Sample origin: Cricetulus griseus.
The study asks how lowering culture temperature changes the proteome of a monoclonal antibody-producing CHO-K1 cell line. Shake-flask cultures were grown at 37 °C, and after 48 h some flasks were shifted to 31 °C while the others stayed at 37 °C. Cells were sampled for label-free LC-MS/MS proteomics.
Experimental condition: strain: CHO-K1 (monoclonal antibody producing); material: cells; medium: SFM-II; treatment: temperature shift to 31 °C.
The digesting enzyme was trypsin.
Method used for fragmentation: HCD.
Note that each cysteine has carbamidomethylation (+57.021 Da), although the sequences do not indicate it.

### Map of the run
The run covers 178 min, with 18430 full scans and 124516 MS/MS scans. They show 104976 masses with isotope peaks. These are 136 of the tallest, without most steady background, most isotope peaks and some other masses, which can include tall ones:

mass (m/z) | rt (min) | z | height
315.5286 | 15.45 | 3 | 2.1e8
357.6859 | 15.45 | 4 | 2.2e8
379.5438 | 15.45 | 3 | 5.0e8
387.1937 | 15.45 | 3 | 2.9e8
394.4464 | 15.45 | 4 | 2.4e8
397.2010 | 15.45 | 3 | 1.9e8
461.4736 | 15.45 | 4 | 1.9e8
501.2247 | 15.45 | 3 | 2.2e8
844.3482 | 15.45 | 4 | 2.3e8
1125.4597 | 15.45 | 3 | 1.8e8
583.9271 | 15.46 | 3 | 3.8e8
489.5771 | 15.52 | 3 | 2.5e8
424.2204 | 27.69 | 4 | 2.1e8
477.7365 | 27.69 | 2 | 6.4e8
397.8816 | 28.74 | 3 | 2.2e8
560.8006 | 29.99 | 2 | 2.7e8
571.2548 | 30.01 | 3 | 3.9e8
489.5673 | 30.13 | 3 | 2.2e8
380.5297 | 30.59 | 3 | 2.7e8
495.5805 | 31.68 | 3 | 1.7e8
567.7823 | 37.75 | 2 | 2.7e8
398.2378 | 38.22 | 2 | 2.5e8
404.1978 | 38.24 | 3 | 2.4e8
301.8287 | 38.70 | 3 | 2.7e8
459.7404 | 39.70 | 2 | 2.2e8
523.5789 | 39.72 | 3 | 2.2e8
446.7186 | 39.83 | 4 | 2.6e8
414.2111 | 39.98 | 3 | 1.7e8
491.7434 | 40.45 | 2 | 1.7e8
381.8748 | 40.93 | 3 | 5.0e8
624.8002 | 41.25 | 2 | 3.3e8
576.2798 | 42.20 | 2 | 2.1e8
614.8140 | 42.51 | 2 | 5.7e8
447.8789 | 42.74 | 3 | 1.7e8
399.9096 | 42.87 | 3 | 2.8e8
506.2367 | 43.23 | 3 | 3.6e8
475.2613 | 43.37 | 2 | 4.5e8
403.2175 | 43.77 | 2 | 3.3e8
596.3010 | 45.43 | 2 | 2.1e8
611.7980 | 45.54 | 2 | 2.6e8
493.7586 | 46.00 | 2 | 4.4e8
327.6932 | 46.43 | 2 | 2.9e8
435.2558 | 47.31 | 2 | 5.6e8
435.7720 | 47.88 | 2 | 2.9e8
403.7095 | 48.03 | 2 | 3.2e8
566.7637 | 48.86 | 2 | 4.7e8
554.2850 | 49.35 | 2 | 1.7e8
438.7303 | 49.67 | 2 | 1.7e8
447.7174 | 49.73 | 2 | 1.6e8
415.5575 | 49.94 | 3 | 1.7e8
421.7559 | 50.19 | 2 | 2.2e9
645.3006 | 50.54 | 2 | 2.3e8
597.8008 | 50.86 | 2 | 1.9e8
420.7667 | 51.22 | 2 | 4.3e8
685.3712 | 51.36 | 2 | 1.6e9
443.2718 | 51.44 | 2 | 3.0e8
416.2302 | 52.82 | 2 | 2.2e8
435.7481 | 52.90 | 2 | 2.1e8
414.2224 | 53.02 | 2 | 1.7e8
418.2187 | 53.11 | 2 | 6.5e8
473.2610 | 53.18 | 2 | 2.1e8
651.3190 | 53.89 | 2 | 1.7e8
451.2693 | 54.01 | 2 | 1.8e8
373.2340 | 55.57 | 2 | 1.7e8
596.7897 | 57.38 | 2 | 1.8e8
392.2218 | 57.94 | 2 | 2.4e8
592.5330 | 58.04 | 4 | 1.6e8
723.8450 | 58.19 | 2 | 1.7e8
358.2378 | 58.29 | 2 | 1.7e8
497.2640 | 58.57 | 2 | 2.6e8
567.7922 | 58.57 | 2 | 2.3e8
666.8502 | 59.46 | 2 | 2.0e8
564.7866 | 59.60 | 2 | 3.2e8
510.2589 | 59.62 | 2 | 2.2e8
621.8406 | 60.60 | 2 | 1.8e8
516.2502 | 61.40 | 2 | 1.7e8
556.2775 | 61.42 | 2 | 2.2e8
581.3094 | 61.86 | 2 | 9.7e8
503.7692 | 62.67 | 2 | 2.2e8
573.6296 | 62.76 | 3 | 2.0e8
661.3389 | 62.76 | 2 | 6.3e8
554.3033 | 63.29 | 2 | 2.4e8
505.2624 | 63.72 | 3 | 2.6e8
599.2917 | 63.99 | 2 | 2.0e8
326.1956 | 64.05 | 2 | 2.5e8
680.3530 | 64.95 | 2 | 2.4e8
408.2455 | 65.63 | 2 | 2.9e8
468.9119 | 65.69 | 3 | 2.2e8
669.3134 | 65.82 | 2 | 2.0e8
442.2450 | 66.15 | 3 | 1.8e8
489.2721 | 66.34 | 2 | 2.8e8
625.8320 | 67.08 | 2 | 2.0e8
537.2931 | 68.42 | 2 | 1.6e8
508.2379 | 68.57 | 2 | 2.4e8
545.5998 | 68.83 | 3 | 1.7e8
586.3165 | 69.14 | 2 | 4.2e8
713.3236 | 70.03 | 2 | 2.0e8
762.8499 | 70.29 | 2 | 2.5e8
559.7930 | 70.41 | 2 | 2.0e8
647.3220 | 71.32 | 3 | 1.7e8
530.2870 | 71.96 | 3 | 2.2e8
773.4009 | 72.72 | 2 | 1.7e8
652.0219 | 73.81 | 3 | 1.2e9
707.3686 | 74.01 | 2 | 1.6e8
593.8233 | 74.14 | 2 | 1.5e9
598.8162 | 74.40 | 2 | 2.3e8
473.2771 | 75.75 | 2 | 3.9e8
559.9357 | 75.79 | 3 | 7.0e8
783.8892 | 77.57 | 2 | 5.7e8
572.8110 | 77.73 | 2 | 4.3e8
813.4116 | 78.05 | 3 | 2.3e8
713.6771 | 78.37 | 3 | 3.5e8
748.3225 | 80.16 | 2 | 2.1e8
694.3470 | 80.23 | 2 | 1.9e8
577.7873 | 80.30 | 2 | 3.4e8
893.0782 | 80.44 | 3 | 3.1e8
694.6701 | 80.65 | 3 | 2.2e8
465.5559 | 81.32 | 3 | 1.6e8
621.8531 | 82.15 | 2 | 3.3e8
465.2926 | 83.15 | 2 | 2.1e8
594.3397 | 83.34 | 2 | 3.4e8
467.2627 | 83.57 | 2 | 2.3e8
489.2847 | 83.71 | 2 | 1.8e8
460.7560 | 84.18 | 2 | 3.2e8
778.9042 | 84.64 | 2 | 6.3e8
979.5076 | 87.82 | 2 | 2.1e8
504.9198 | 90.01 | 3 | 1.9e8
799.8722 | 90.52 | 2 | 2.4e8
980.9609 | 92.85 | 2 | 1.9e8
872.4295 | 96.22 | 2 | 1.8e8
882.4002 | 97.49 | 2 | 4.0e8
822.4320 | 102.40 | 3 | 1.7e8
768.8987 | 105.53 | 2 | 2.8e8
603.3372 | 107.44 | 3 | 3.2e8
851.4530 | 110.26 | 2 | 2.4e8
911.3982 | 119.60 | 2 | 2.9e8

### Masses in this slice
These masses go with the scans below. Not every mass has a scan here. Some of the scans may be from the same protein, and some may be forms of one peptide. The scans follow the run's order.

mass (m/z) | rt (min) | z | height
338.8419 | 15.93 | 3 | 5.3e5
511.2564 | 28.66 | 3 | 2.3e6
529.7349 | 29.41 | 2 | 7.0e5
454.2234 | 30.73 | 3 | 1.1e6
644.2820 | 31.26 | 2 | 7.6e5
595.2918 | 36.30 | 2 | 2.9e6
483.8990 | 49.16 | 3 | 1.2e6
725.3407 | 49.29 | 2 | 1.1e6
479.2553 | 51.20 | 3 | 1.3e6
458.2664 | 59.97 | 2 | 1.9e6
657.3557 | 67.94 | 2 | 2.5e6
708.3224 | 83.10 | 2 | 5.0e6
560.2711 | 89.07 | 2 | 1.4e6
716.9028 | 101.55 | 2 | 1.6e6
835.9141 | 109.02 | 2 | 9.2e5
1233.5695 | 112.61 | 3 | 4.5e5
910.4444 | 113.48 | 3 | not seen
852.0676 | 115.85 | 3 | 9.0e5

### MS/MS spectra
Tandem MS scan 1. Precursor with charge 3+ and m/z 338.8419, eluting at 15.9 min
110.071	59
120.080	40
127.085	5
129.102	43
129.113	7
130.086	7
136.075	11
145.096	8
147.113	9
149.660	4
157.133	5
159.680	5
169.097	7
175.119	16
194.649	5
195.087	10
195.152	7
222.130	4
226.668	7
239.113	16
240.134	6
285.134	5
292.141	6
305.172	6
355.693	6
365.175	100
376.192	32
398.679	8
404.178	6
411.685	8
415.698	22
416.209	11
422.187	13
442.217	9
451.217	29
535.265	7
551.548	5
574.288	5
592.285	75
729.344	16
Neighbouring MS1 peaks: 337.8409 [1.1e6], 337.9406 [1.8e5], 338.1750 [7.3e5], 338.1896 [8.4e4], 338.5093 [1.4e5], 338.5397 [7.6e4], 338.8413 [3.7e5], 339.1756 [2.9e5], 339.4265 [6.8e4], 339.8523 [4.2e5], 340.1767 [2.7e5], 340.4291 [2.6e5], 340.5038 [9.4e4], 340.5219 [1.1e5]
Ion assignments: 175.119 [y(1) +R]; 535.265 [y(4) +LCS]; 592.285 [y(5) +G]; 729.344 [y(6) +H]; 365.175 [y(6)^2+]; 415.698 [y(7)^2+ +T]; 451.217 [y(8)^2+ +A]; 442.217 [y(8)-H2O^2+]; 157.133 [a(2)]; 195.087 [int. HG]; 239.113 [int. TH]; 110.071 [Imm-H]; 129.113 [Imm-R]
Candidates, best first:
  IATHGLCSR (99%)
Protein: Protein FAM91A1 isoform X7 (LOC103158860, A0A9J7GJ86)

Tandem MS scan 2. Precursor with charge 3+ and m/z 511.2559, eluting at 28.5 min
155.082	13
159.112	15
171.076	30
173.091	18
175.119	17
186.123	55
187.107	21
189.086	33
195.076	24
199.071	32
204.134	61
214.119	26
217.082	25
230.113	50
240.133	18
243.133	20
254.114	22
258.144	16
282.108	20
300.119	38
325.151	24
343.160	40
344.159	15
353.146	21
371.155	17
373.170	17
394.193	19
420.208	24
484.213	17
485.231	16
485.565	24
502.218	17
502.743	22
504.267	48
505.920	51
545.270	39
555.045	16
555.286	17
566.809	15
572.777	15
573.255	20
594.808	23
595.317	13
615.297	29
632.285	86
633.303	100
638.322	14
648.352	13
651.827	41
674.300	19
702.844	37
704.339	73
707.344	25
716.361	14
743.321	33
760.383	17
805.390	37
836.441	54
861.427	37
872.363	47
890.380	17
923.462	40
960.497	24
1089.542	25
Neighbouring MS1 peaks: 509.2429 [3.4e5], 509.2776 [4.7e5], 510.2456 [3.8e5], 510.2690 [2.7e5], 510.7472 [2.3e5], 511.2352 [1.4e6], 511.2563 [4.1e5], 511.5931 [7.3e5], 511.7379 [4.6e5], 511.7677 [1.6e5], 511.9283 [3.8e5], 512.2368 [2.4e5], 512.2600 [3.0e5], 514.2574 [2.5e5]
Ion assignments: 204.134 [y(2) +GK]; 420.208 [y(4) +TD]; 632.285 [y(6) +PD]; 760.383 [y(7) +K]; 861.427 [y(8) +T]; 960.497 [y(9) +V]; 1089.542 [y(10) +E]; 545.270 [y(10)^2+]; 594.808 [y(11)^2+ +V]; 651.827 [y(12)^2+ +N]; 230.113 [b(2) +TQ]; 344.159 [b(3) +N]; 186.123 [y(2)-H2O]; 187.107 [y(2)-NH3]; 707.344 [y(13)-NH3^2+]; 325.151 [int. NVE-H2O]; 343.160 [int. NVE]
Candidates, best first:
  TQNVEVTKPDTDGK (99%)
Protein: SH3 domain-containing kinase-binding protein 1 (Cd2ap, A0A8C2QK57)
Further peaks fit a co-eluting peptide: ESTAEKDEL (2+, m/z 511.24): 217.082 [b(2)]; 504.267 [y(4)]; 633.303 [y(5)]; 704.339 [y(6)]; 805.390 [y(7)]

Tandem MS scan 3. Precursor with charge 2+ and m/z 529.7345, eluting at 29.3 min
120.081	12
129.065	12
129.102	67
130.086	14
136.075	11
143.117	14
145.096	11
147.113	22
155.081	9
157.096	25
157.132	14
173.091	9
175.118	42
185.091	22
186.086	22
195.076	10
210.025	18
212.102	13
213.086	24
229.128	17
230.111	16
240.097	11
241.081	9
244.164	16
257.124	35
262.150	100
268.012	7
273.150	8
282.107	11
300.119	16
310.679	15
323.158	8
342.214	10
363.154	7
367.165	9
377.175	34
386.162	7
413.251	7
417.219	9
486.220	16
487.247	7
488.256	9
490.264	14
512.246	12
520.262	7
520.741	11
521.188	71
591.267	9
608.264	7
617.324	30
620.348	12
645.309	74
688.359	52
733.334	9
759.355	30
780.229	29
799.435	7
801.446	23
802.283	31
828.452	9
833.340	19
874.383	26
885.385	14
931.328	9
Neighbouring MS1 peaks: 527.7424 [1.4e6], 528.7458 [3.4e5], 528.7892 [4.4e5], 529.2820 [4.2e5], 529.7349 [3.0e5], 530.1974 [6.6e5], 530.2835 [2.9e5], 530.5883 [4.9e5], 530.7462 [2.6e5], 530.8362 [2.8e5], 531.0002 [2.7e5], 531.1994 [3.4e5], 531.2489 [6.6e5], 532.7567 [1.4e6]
Ion assignments: 175.118 [y(1) +R]; 417.219 [y(3) +NQ]; 645.309 [y(5) +PM]; 323.158 [y(5)^2+]; 759.355 [y(6) +N]; 874.383 [y(7) +D]; 486.220 [y(8)^2+ +P]; 185.091 [b(2) +SP]; 300.119 [b(3) +D]; 282.107 [b(3)-H2O]; 157.096 [a(2)]
Candidates, best first:
  SPDNPMNQR (99%)
Protein: Coiled-coil domain containing 124 (Ccdc124, G3H4B6)

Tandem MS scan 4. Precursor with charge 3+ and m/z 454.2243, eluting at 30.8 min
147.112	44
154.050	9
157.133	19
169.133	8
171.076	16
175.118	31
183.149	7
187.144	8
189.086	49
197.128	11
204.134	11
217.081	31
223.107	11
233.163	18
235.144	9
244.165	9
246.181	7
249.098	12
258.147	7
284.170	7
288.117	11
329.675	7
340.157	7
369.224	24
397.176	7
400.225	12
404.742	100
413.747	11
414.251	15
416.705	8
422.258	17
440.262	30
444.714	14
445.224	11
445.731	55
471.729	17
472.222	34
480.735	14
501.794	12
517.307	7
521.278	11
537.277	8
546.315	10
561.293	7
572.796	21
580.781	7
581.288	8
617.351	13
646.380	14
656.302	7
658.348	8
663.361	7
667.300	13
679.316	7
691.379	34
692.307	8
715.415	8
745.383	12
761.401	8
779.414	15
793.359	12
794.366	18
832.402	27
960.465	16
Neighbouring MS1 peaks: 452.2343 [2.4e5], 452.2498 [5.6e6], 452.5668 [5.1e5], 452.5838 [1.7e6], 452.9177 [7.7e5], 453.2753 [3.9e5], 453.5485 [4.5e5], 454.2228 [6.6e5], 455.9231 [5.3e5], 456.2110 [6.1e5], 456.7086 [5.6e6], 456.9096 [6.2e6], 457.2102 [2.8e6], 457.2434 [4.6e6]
Ion assignments: 175.118 [y(1) +R]; 521.278 [y(4) +FQA]; 658.348 [y(5) +H]; 329.675 [y(5)^2+]; 745.383 [y(6) +S]; 832.402 [y(7) +S]; 416.705 [y(7)^2+]; 960.465 [y(8) +Q]; 480.735 [y(8)^2+]; 537.277 [y(9)^2+ +I]; 572.796 [y(10)^2+ +A]; 217.081 [b(2) +SE]; 288.117 [b(3) +A]; 471.729 [y(8)-H2O^2+]; 472.222 [y(8)-NH3^2+]; 189.086 [a(2)]
Candidates, best first:
  SEAIQSSHFQAR (99%)
Protein: Focadhesin (Focad, A0A8C2MMF3)

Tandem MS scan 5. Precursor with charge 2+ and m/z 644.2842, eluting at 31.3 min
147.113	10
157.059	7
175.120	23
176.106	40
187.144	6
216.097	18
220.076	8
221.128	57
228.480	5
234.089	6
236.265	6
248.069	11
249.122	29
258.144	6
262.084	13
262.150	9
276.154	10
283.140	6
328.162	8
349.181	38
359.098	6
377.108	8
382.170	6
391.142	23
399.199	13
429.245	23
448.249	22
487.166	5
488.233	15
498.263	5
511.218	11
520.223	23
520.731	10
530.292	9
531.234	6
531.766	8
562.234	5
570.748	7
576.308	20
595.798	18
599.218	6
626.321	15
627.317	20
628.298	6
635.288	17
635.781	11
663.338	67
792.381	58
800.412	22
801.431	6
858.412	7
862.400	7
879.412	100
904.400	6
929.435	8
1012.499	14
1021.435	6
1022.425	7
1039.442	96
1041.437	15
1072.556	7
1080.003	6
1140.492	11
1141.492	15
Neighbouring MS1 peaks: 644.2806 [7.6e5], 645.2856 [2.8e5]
Ion assignments: 175.120 [y(1) +R]; 262.150 [y(2) +S]; 349.181 [y(3) +S]; 448.249 [y(4) +V]; 576.308 [y(5) +Q]; 663.338 [y(6) +S]; 792.381 [y(7) +E]; 879.412 [y(8) +S]; 1039.442 [y(9) +C]; 520.223 [y(9)^2+]; 1140.492 [y(10) +T]; 570.748 [y(10)^2+]; 249.122 [b(2) +FT]; 1021.435 [y(9)-H2O]; 1022.425 [y(9)-NH3]; 511.218 [y(9)-H2O^2+]; 562.234 [y(10)-NH3^2+]; 391.142 [b(3)-H2O]; 221.128 [a(2)]; 216.097 [int. SQ]; 220.076 [int. CS-CO]; 234.089 [int. TC-CO]; 248.069 [int. CS]; 262.084 [int. TC]; 359.098 [int. CSE-H2O]; 377.108 [int. CSE]; 1141.492 [y(10) isotope]
Candidates, best first:
  FTCSESQVSSR (99%)
Protein: Cation-independent mannose-6-phosphate receptor (Igf2r, A0A8C2MX50)

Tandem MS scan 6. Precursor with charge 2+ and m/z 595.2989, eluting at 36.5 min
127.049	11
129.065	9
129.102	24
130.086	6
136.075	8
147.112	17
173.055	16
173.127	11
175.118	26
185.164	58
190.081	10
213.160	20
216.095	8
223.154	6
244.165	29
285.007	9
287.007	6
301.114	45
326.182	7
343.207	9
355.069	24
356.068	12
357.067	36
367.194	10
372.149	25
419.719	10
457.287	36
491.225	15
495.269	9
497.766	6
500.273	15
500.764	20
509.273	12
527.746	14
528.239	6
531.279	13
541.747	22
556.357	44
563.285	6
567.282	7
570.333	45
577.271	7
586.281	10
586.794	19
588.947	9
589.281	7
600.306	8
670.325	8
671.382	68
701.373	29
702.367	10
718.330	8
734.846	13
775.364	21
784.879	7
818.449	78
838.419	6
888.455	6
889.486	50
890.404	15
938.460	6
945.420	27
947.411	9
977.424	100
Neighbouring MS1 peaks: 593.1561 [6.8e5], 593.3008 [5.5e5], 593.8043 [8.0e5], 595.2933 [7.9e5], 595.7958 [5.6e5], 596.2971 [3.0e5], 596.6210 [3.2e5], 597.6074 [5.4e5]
Ion assignments: 147.112 [y(1) +K]; 244.165 [y(2) +P]; 457.287 [y(4) +GR]; 556.357 [y(5) +V]; 671.382 [y(6) +D]; 818.449 [y(7) +F]; 889.486 [y(8) +A]; 509.273 [y(9)^2+ +Q]; 173.055 [b(2) +GD]; 301.114 [b(3) +Q]; 372.149 [b(4) +A]; 129.102 [y(1)-H2O]; 130.086 [y(1)-NH3]; 500.273 [y(9)-H2O^2+]; 500.764 [y(9)-NH3^2+]
Candidates, best first:
  GDQAFDVGRPK (99%)
Protein: Cation-independent mannose-6-phosphate receptor (Igf2r, A0A8C2MX50)

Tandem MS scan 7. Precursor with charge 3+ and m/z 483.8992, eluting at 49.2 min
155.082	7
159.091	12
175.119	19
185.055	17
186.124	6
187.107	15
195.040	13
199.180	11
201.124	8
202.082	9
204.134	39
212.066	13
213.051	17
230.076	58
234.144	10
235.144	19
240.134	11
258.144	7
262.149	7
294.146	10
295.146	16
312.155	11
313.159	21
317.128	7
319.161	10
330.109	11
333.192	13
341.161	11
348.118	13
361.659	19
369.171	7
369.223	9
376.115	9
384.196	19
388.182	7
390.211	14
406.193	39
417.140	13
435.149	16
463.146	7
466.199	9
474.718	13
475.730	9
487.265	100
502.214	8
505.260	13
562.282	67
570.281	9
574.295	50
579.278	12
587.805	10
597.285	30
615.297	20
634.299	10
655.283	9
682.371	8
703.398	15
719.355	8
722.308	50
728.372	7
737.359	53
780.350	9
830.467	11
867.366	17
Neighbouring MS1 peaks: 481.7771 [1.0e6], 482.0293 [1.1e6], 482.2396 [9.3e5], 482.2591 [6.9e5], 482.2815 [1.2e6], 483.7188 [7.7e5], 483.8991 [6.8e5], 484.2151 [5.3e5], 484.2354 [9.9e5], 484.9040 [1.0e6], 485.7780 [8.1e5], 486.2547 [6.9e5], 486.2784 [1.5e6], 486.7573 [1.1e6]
Ion assignments: 204.134 [y(2) +GK]; 319.161 [y(3) +D]; 406.193 [y(4) +S]; 505.260 [y(5) +V]; 562.282 [y(6) +G]; 722.308 [y(7) +C]; 361.659 [y(7)^2+]; 258.144 [b(2) +EK]; 502.214 [b(4) +ED]; 615.297 [b(5) +L]; 728.372 [b(6) +L]; 186.124 [y(2)-H2O]; 187.107 [y(2)-NH3]; 388.182 [y(4)-H2O]; 240.134 [b(2)-H2O]; 369.171 [b(3)-H2O]; 597.285 [b(5)-H2O]; 317.128 [int. CGV]
Candidates, best first:
  EKEDLLCGVSDGK (99%)
Protein: Cation-independent mannose-6-phosphate receptor (Igf2r, A0A8C2MX50)
Further peaks fit a co-eluting peptide: DNYSPGWK (2+, m/z 483.72): 230.076 [b(2)]; 333.192 [y(2)]; 390.211 [y(3)]; 487.265 [y(4)]; 574.295 [y(5)]; 737.359 [y(6)]

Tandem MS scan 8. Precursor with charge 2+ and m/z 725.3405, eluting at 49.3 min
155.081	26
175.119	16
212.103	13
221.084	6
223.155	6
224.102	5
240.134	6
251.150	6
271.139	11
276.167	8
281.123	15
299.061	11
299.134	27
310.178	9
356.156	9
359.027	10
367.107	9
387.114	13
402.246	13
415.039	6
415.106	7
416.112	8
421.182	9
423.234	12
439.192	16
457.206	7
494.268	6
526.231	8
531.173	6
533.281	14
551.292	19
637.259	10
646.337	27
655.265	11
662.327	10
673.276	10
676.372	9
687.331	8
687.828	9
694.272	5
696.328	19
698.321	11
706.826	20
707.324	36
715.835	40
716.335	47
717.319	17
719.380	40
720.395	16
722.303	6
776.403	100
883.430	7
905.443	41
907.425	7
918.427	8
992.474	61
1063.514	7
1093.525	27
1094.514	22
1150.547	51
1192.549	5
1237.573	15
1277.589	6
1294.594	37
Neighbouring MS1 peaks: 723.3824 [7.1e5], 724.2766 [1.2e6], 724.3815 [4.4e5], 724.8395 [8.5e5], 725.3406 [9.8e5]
Ion assignments: 175.119 [y(1) +R]; 276.167 [y(2) +T]; 423.234 [y(3) +F]; 494.268 [y(4) +A]; 551.292 [y(5) +G]; 719.380 [y(7) +PA]; 776.403 [y(8) +G]; 905.443 [y(9) +E]; 992.474 [y(10) +S]; 1093.525 [y(11) +T]; 1150.547 [y(12) +G]; 1237.573 [y(13) +S]; 1294.594 [y(14) +G]; 696.328 [y(15)^2+ +P]; 155.081 [b(2) +GP]; 212.103 [b(3) +G]; 299.134 [b(4) +S]; 356.156 [b(5) +G]; 457.206 [b(6) +T]; 673.276 [b(8) +SE]; 533.281 [y(5)-H2O]; 687.331 [y(15)-H2O^2+]; 281.123 [b(4)-H2O]; 439.192 [b(6)-H2O]; 655.265 [b(8)-H2O]; 271.139 [a(4)]; 715.835 [precursor-H2O^2+]; 716.335 [precursor-NH3^2+]; 687.828 [y(15)-H2O^2+ isotope]
Candidates, best first:
  GPGSGTSEGPAGAFTR via the M+1 peak (90%)

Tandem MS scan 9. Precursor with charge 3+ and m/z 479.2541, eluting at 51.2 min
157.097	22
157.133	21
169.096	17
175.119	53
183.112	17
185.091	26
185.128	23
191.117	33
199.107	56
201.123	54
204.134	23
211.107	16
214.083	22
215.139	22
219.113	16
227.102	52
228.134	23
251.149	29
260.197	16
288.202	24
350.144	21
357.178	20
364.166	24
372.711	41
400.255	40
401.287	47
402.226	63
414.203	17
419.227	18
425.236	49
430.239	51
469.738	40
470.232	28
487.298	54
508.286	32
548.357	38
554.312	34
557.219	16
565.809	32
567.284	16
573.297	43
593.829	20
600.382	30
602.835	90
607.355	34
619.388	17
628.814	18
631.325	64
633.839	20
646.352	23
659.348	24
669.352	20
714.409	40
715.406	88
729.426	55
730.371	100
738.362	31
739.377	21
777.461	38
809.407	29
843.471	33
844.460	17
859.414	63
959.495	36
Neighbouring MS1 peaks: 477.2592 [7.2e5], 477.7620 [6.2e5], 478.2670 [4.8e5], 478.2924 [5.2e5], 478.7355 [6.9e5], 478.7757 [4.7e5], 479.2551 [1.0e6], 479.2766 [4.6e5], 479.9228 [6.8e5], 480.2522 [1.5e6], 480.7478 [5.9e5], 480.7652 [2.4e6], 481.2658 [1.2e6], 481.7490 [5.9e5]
Ion assignments: 175.119 [y(1) +R]; 288.202 [y(2) +I]; 401.287 [y(3) +I]; 548.357 [y(4) +F]; 619.388 [y(5) +A]; 777.461 [y(7) +GT]; 554.312 [y(10)^2+ +SDK]; 602.835 [y(11)^2+ +P]; 402.226 [y(11)^3+]; 646.352 [y(12)^2+ +S]; 631.325 [b(13)^2+]; 593.829 [y(11)-H2O^2+]; 214.083 [b(3)-H2O]
Candidates, best first:
  GSSPSDKGTAFIIR (99%)
Protein: Cation-independent mannose-6-phosphate receptor (Igf2r, A0A8C2MX50)
Further peaks fit a co-eluting peptide: LNEILQAR (2+, m/z 478.78): 228.134 [b(2)]; 357.178 [b(3)]; 487.298 [y(4)]; 600.382 [y(5)]; 729.426 [y(6)]; 843.471 [y(7)]

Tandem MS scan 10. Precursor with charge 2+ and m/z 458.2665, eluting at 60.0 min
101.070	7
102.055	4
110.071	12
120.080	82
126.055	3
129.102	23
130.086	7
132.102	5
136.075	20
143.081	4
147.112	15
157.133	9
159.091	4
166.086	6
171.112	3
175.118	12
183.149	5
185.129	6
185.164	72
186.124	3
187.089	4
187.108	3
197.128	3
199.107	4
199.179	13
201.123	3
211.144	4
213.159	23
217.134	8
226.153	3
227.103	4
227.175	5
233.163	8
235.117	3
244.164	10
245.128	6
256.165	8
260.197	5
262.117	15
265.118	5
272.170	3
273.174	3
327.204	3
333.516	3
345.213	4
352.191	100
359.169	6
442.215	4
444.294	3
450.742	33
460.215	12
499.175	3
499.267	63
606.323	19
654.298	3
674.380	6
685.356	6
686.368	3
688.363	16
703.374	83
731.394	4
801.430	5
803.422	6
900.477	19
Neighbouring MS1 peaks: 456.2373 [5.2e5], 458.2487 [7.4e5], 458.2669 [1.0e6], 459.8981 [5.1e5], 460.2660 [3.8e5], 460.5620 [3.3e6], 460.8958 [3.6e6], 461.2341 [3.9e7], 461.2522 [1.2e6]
Ion assignments: 147.112 [y(1) +K]; 244.164 [y(2) +P]; 345.213 [y(3) +T]; 606.323 [y(5) +FN]; 703.374 [y(6) +P]; 352.191 [y(6)^2+]; 213.159 [b(2) +VL]; 129.102 [y(1)-H2O]; 130.086 [y(1)-NH3]; 226.153 [y(2)-H2O]; 327.204 [y(3)-H2O]; 185.164 [a(2)]; 171.112 [int. TP-CO]; 183.149 [int. LP-CO]; 199.107 [int. TP]; 211.144 [int. LP]; 217.134 [int. PF-CO]; 245.128 [int. PF]; 359.169 [int. PFN]; 460.215 [int. PFNT]; 120.080 [Imm-F]
Candidates, best first:
  VLPFNTPK (98%)
Protein: Coiled-coil domain containing 124 (Ccdc124, G3H4B6)
Further peaks fit a co-eluting peptide: GGFLPPEEIKER (3+, m/z 457.91): 175.118 [y(1)]; 262.117 [b(3)]; 674.380 [y(5)]; 803.422 [y(6)]; 900.477 [y(7)]

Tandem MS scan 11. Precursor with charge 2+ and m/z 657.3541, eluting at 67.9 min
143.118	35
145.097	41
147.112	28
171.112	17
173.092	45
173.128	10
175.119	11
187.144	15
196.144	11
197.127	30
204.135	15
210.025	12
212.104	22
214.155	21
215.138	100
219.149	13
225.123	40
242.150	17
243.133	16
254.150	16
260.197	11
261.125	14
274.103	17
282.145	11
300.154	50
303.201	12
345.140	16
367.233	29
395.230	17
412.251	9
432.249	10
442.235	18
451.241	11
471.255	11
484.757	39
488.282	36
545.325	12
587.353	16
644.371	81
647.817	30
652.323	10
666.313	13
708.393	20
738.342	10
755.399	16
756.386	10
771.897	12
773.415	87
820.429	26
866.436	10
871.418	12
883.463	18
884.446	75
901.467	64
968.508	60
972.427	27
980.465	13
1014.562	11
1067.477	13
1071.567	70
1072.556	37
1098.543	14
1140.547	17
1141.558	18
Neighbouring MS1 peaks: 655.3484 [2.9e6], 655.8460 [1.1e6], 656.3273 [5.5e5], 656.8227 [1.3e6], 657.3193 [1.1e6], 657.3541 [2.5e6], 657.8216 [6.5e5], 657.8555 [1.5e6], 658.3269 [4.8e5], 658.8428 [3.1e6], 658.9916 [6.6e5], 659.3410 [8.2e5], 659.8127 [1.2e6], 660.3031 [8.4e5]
Ion assignments: 147.112 [y(1) +K]; 260.197 [y(2) +L]; 488.282 [y(4) +NN]; 587.353 [y(5) +V]; 644.371 [y(6) +G]; 773.415 [y(7) +E]; 901.467 [y(8) +Q]; 451.241 [y(8)^2+]; 1014.562 [y(9) +L]; 1071.567 [y(10) +G]; 243.133 [b(2) +EL]; 300.154 [b(3) +G]; 471.255 [y(4)-NH3]; 755.399 [y(7)-H2O]; 756.386 [y(7)-NH3]; 883.463 [y(8)-H2O]; 884.446 [y(8)-NH3]; 442.235 [y(8)-H2O^2+]; 225.123 [b(2)-H2O]; 282.145 [b(3)-H2O]; 395.230 [b(4)-H2O]; 652.323 [b(6)-H2O]; 215.138 [a(2)]; 143.118 [int. LG-CO]; 171.112 [int. LG]; 214.155 [int. LQ-CO]; 242.150 [int. LQ]; 412.251 [int. LGLQ]
Candidates, best first:
  ELGLQEGVNNLK (99%)
Protein: DnaJ homolog subfamily C member 9 (I79_017689, G3I2P6)
Further peaks fit a co-eluting peptide: ATGDPYYLEVGK (2+, m/z 656.82): 173.092 [b(2)]; 204.135 [y(2)]; 303.201 [y(3)]; 345.140 [b(4)]; 545.325 [y(5)]; 708.393 [y(6)]; 968.508 [y(8)]

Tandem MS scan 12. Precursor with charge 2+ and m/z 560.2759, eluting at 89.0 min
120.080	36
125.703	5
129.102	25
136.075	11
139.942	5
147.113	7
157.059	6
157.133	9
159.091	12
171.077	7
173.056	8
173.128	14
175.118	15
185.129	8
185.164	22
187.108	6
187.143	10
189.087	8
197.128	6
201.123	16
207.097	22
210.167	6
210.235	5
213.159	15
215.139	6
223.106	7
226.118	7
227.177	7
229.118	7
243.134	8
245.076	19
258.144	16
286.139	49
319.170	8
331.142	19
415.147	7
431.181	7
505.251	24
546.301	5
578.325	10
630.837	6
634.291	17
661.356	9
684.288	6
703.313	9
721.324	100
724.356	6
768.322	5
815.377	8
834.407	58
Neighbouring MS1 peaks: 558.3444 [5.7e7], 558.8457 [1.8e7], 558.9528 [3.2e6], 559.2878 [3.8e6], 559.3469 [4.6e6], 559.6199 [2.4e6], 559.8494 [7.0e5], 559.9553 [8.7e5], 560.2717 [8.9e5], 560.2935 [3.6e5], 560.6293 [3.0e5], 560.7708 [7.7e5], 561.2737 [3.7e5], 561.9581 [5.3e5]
Ion assignments: 175.118 [y(1) +R]; 319.170 [y(3) +SG]; 505.251 [y(4) +W]; 634.291 [y(5) +E]; 721.324 [y(6) +S]; 834.407 [y(7) +L]; 173.056 [b(2) +DG]; 286.139 [b(3) +L]; 703.313 [y(6)-H2O]; 258.144 [a(3)]; 173.128 [int. LS-CO]; 201.123 [int. LS]; 227.177 [int. LL]; 159.091 [Imm-W]
Candidates, best first:
  DGLLSEWSGR (99%)
Protein: Protein FAM91A1 isoform X7 (LOC103158860, A0A9J7GJ86)

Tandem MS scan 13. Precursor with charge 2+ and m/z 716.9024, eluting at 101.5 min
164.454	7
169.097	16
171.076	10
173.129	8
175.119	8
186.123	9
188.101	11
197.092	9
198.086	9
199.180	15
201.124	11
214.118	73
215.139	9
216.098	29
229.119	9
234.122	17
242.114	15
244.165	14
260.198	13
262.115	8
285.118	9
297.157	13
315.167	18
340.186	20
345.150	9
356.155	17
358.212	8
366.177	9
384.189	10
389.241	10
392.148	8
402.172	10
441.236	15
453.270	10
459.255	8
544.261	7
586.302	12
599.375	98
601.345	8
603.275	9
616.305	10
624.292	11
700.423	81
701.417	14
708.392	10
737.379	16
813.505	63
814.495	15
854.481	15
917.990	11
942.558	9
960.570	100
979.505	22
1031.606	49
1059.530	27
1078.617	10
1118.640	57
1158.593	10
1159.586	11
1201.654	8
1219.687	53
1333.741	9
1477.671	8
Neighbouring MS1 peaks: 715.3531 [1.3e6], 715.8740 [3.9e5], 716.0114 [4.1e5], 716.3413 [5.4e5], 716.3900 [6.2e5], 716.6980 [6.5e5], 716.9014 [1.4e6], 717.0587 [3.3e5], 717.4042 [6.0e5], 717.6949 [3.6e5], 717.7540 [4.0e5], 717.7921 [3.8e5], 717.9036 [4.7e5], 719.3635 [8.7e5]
Ion assignments: 260.198 [y(2) +LK]; 389.241 [y(3) +E]; 599.375 [y(5) +PL]; 700.423 [y(6) +T]; 813.505 [y(7) +L]; 960.570 [y(8) +F]; 1031.606 [y(9) +A]; 1118.640 [y(10) +S]; 1219.687 [y(11) +T]; 1333.741 [y(12) +N]; 214.118 [b(2) +VN]; 315.167 [b(3) +T]; 942.558 [y(8)-H2O]; 601.345 [y(11)-H2O^2+]; 197.092 [b(2)-NH3]; 297.157 [b(3)-H2O]; 384.189 [b(4)-H2O]; 603.275 [b(6)-NH3]; 186.123 [a(2)]; 708.392 [precursor-NH3^2+]; 188.101 [int. NT-CO]; 198.086 [int. NT-H2O]; 215.139 [int. LT]; 216.098 [int. NT]; 340.186 [int. PLE]; 441.236 [int. TPLE]; 453.270 [int. PLEL]
Candidates, best first:
  VNTSAFLTPLELK (99%)
Protein: SH3 domain-containing kinase-binding protein 1 (Cd2ap, A0A8C2QK57)

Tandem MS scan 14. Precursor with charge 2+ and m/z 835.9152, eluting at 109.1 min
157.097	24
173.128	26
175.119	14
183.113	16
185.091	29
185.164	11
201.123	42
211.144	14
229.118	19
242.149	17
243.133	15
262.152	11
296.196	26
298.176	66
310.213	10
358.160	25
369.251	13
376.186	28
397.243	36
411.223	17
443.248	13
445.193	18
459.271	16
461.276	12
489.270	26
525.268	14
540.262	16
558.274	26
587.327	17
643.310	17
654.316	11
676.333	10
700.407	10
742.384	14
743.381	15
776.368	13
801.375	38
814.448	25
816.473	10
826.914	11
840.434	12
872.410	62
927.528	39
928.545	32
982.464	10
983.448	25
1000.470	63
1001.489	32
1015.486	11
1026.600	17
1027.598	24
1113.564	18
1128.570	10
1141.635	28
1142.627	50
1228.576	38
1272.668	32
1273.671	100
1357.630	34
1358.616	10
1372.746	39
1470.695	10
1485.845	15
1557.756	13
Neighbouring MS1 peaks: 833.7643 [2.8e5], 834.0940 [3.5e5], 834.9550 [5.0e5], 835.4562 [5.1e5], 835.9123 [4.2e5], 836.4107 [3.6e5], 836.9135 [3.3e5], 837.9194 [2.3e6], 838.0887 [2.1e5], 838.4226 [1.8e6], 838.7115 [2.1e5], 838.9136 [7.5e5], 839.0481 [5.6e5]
Ion assignments: 411.223 [y(3) +TYK]; 525.268 [y(4) +N]; 654.316 [y(5) +E]; 801.375 [y(6) +F]; 872.410 [y(7) +A]; 1000.470 [y(8) +Q]; 1113.564 [y(9) +I]; 1228.576 [y(10) +D]; 1357.630 [y(11) +E]; 1470.695 [y(12) +L]; 1557.756 [y(13) +S]; 201.123 [b(2) +IS]; 443.248 [b(4) +LE]; 558.274 [b(5) +D]; 982.464 [y(8)-H2O]; 983.448 [y(8)-NH3]; 183.113 [b(2)-H2O]; 296.196 [b(3)-H2O]; 540.262 [b(5)-H2O]; 1128.570 [b(10)-H2O]; 173.128 [a(2)]; 826.914 [precursor-H2O^2+]; 358.160 [int. LED]; 445.193 [int. SLED]
Candidates, best first:
  ISLEDIQAFENTYK (99%)
Protein: DnaJ homolog subfamily C member 9 (I79_017689, G3I2P6)
Further peaks fit a co-eluting peptide: SPLVMDVLNIQGVQR (2+, m/z 834.96): 175.119 [y(1)]; 185.091 [b(2)]; 298.176 [b(3)]; 397.243 [b(4)]; 587.327 [y(5)]; 643.310 [b(6)]; 700.407 [y(6)]; 814.448 [y(7)]; 927.528 [y(8)]; 1026.600 [y(9)]; 1141.635 [y(10)]; 1272.668 [y(11)]

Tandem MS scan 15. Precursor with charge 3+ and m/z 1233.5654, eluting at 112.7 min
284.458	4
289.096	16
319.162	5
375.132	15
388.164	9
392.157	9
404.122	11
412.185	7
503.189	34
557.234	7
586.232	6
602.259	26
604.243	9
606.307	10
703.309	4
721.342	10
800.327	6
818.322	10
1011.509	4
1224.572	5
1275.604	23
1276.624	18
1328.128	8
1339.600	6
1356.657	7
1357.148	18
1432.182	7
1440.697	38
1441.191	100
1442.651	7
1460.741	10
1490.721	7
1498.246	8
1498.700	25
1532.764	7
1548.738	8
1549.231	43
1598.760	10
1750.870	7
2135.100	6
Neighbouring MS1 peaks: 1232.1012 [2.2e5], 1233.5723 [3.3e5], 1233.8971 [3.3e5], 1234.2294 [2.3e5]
Ion assignments: 319.162 [y(3) +DGK]; 606.307 [y(6) +TSV]; 721.342 [y(7) +D]; 1275.604 [y(12)]; 1460.741 [y(14) +GK]; 1357.148 [y(26)^2+]; 1441.191 [y(28)^2+ +PA]; 1498.700 [y(29)^2+ +D]; 1549.231 [y(30)^2+ +T]; 1598.760 [y(31)^2+ +V]; 375.132 [b(3) +VDC]; 503.189 [b(4) +Q]; 602.259 [b(5) +V]; 703.309 [b(6) +T]; 818.322 [b(7) +D]; 1432.182 [y(28)-H2O^2+]; 800.327 [b(7)-H2O]; 289.096 [int. CQ]; 388.164 [int. CQV]; 404.122 [int. DCQ]
Candidates, best first:
  VDCQVTDPAGN(deam)EYDLSALSMAGKPWTAVDTSVDGK (35%)
  anything else (65%)
Protein: Cation-independent mannose-6-phosphate receptor (Igf2r, A0A8C2MX50), if the peptide is right

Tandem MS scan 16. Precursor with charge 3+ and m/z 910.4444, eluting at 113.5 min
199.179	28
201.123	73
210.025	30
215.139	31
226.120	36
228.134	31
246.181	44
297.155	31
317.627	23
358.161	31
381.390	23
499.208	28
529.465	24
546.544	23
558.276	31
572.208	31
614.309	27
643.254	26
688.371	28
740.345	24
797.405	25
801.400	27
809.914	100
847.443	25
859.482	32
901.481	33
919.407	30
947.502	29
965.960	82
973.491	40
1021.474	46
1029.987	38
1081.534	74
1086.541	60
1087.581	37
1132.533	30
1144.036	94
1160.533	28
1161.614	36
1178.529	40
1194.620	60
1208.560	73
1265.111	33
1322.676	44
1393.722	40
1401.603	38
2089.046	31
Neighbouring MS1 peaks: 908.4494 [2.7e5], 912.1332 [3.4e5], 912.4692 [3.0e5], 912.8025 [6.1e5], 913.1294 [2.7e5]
Ion assignments: 246.181 [y(2) +VK]; 965.960 [y(17)^2+]; 1029.987 [y(18)^2+ +Q]; 1086.541 [y(19)^2+ +I]; 1144.036 [y(20)^2+ +D]; 1208.560 [y(21)^2+ +E]; 1265.111 [y(22)^2+ +L]; 201.123 [b(2) +IS]; 558.276 [b(5) +LED]; 1021.474 [y(18)-NH3^2+]; 358.161 [int. LED]
Candidates, best first:
  ISLEDIQAFEN(deam)TYKGSEEELADVK (65%)
  anything else (35%)
Protein: DnaJ homolog subfamily C member 9 (I79_017689, G3I2P6), if the peptide is right

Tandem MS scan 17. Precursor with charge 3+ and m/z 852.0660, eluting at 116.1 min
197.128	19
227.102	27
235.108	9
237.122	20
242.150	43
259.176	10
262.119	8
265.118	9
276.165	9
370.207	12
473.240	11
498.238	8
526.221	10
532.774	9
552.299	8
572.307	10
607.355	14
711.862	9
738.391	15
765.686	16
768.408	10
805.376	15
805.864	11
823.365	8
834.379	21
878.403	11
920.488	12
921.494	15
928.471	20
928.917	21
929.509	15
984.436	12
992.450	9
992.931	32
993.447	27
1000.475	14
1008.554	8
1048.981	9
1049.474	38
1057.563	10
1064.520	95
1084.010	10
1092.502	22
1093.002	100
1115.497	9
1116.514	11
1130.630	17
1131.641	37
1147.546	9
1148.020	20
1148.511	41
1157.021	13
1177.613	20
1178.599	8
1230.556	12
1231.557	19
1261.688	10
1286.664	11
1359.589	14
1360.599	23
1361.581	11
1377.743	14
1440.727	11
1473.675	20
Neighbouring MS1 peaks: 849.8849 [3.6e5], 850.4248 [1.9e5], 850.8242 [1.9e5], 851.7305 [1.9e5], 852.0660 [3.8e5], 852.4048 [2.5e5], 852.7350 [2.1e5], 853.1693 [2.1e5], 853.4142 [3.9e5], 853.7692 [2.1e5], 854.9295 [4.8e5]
Ion assignments: -
Candidates, best first: unassigned

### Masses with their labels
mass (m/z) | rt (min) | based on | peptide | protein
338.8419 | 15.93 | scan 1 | IATHGLCSR | Protein FAM91A1 isoform X7 (A0A9J7GJ86)
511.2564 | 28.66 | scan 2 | TQNVEVTKPDTDGK | Cd2ap
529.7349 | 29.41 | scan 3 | SPDNPMNQR | Ccdc124
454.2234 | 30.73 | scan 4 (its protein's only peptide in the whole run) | SEAIQSSHFQAR | Focad (rests on one peptide)
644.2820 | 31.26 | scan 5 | FTCSESQVSSR | Igf2r
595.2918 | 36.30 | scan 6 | GDQAFDVGRPK | Igf2r
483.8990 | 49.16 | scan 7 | EKEDLLCGVSDGK | Igf2r
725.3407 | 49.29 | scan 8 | GPGSGTSEGPAGAFTR via the M+1 peak | -
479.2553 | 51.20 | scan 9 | GSSPSDKGTAFIIR | Igf2r
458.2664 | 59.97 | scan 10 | VLPFNTPK | Ccdc124
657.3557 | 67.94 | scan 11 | ELGLQEGVNNLK | DnaJ homolog subfamily C member 9 (G3I2P6)
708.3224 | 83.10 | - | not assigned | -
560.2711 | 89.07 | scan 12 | DGLLSEWSGR | Protein FAM91A1 isoform X7 (A0A9J7GJ86)
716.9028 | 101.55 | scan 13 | VNTSAFLTPLELK | Cd2ap
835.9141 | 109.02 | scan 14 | ISLEDIQAFENTYK | DnaJ homolog subfamily C member 9 (G3I2P6)
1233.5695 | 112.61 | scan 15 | VDCQVTDPAGN(deam)EYDLSALSMAGKPWTAVDTSVDGK (only a guess) | Igf2r, if the peptide is right
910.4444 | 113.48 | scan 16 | ISLEDIQAFEN(deam)TYKGSEEELADVK (uncertain) | DnaJ homolog subfamily C member 9 (G3I2P6), if the peptide is right
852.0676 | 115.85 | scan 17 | not assigned | -

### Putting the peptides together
- Scans 1 and 12: 2 peptides of Protein FAM91A1 isoform X7 (LOC103158860, A0A9J7GJ86). These scans cover residues 744-752 and 816-825 of its 838 residues.
- Scans 2 and 13: 2 peptides of SH3 domain-containing kinase-binding protein 1 (Cd2ap, A0A8C2QK57). These scans cover residues 254-267 and 556-568 of its 637 residues.
- Scans 3 and 10: 2 peptides of Coiled-coil domain containing 124 (Ccdc124, G3H4B6). These scans cover residues 201-217 of its 217 residues.
- Scans 5, 6, 7 and 9: 4 peptides of Cation-independent mannose-6-phosphate receptor (Igf2r, A0A8C2MX50). These scans cover residues 239-249, 469-481, 1024-1037 and 1475-1485 of its 2491 residues. Scan 15 may belong here too.
- Scans 11 and 14: 2 peptides of DnaJ homolog subfamily C member 9 (I79_017689, G3I2P6). These scans cover residues 108-121 and 206-217 of its 317 residues. Scan 16 may belong here too.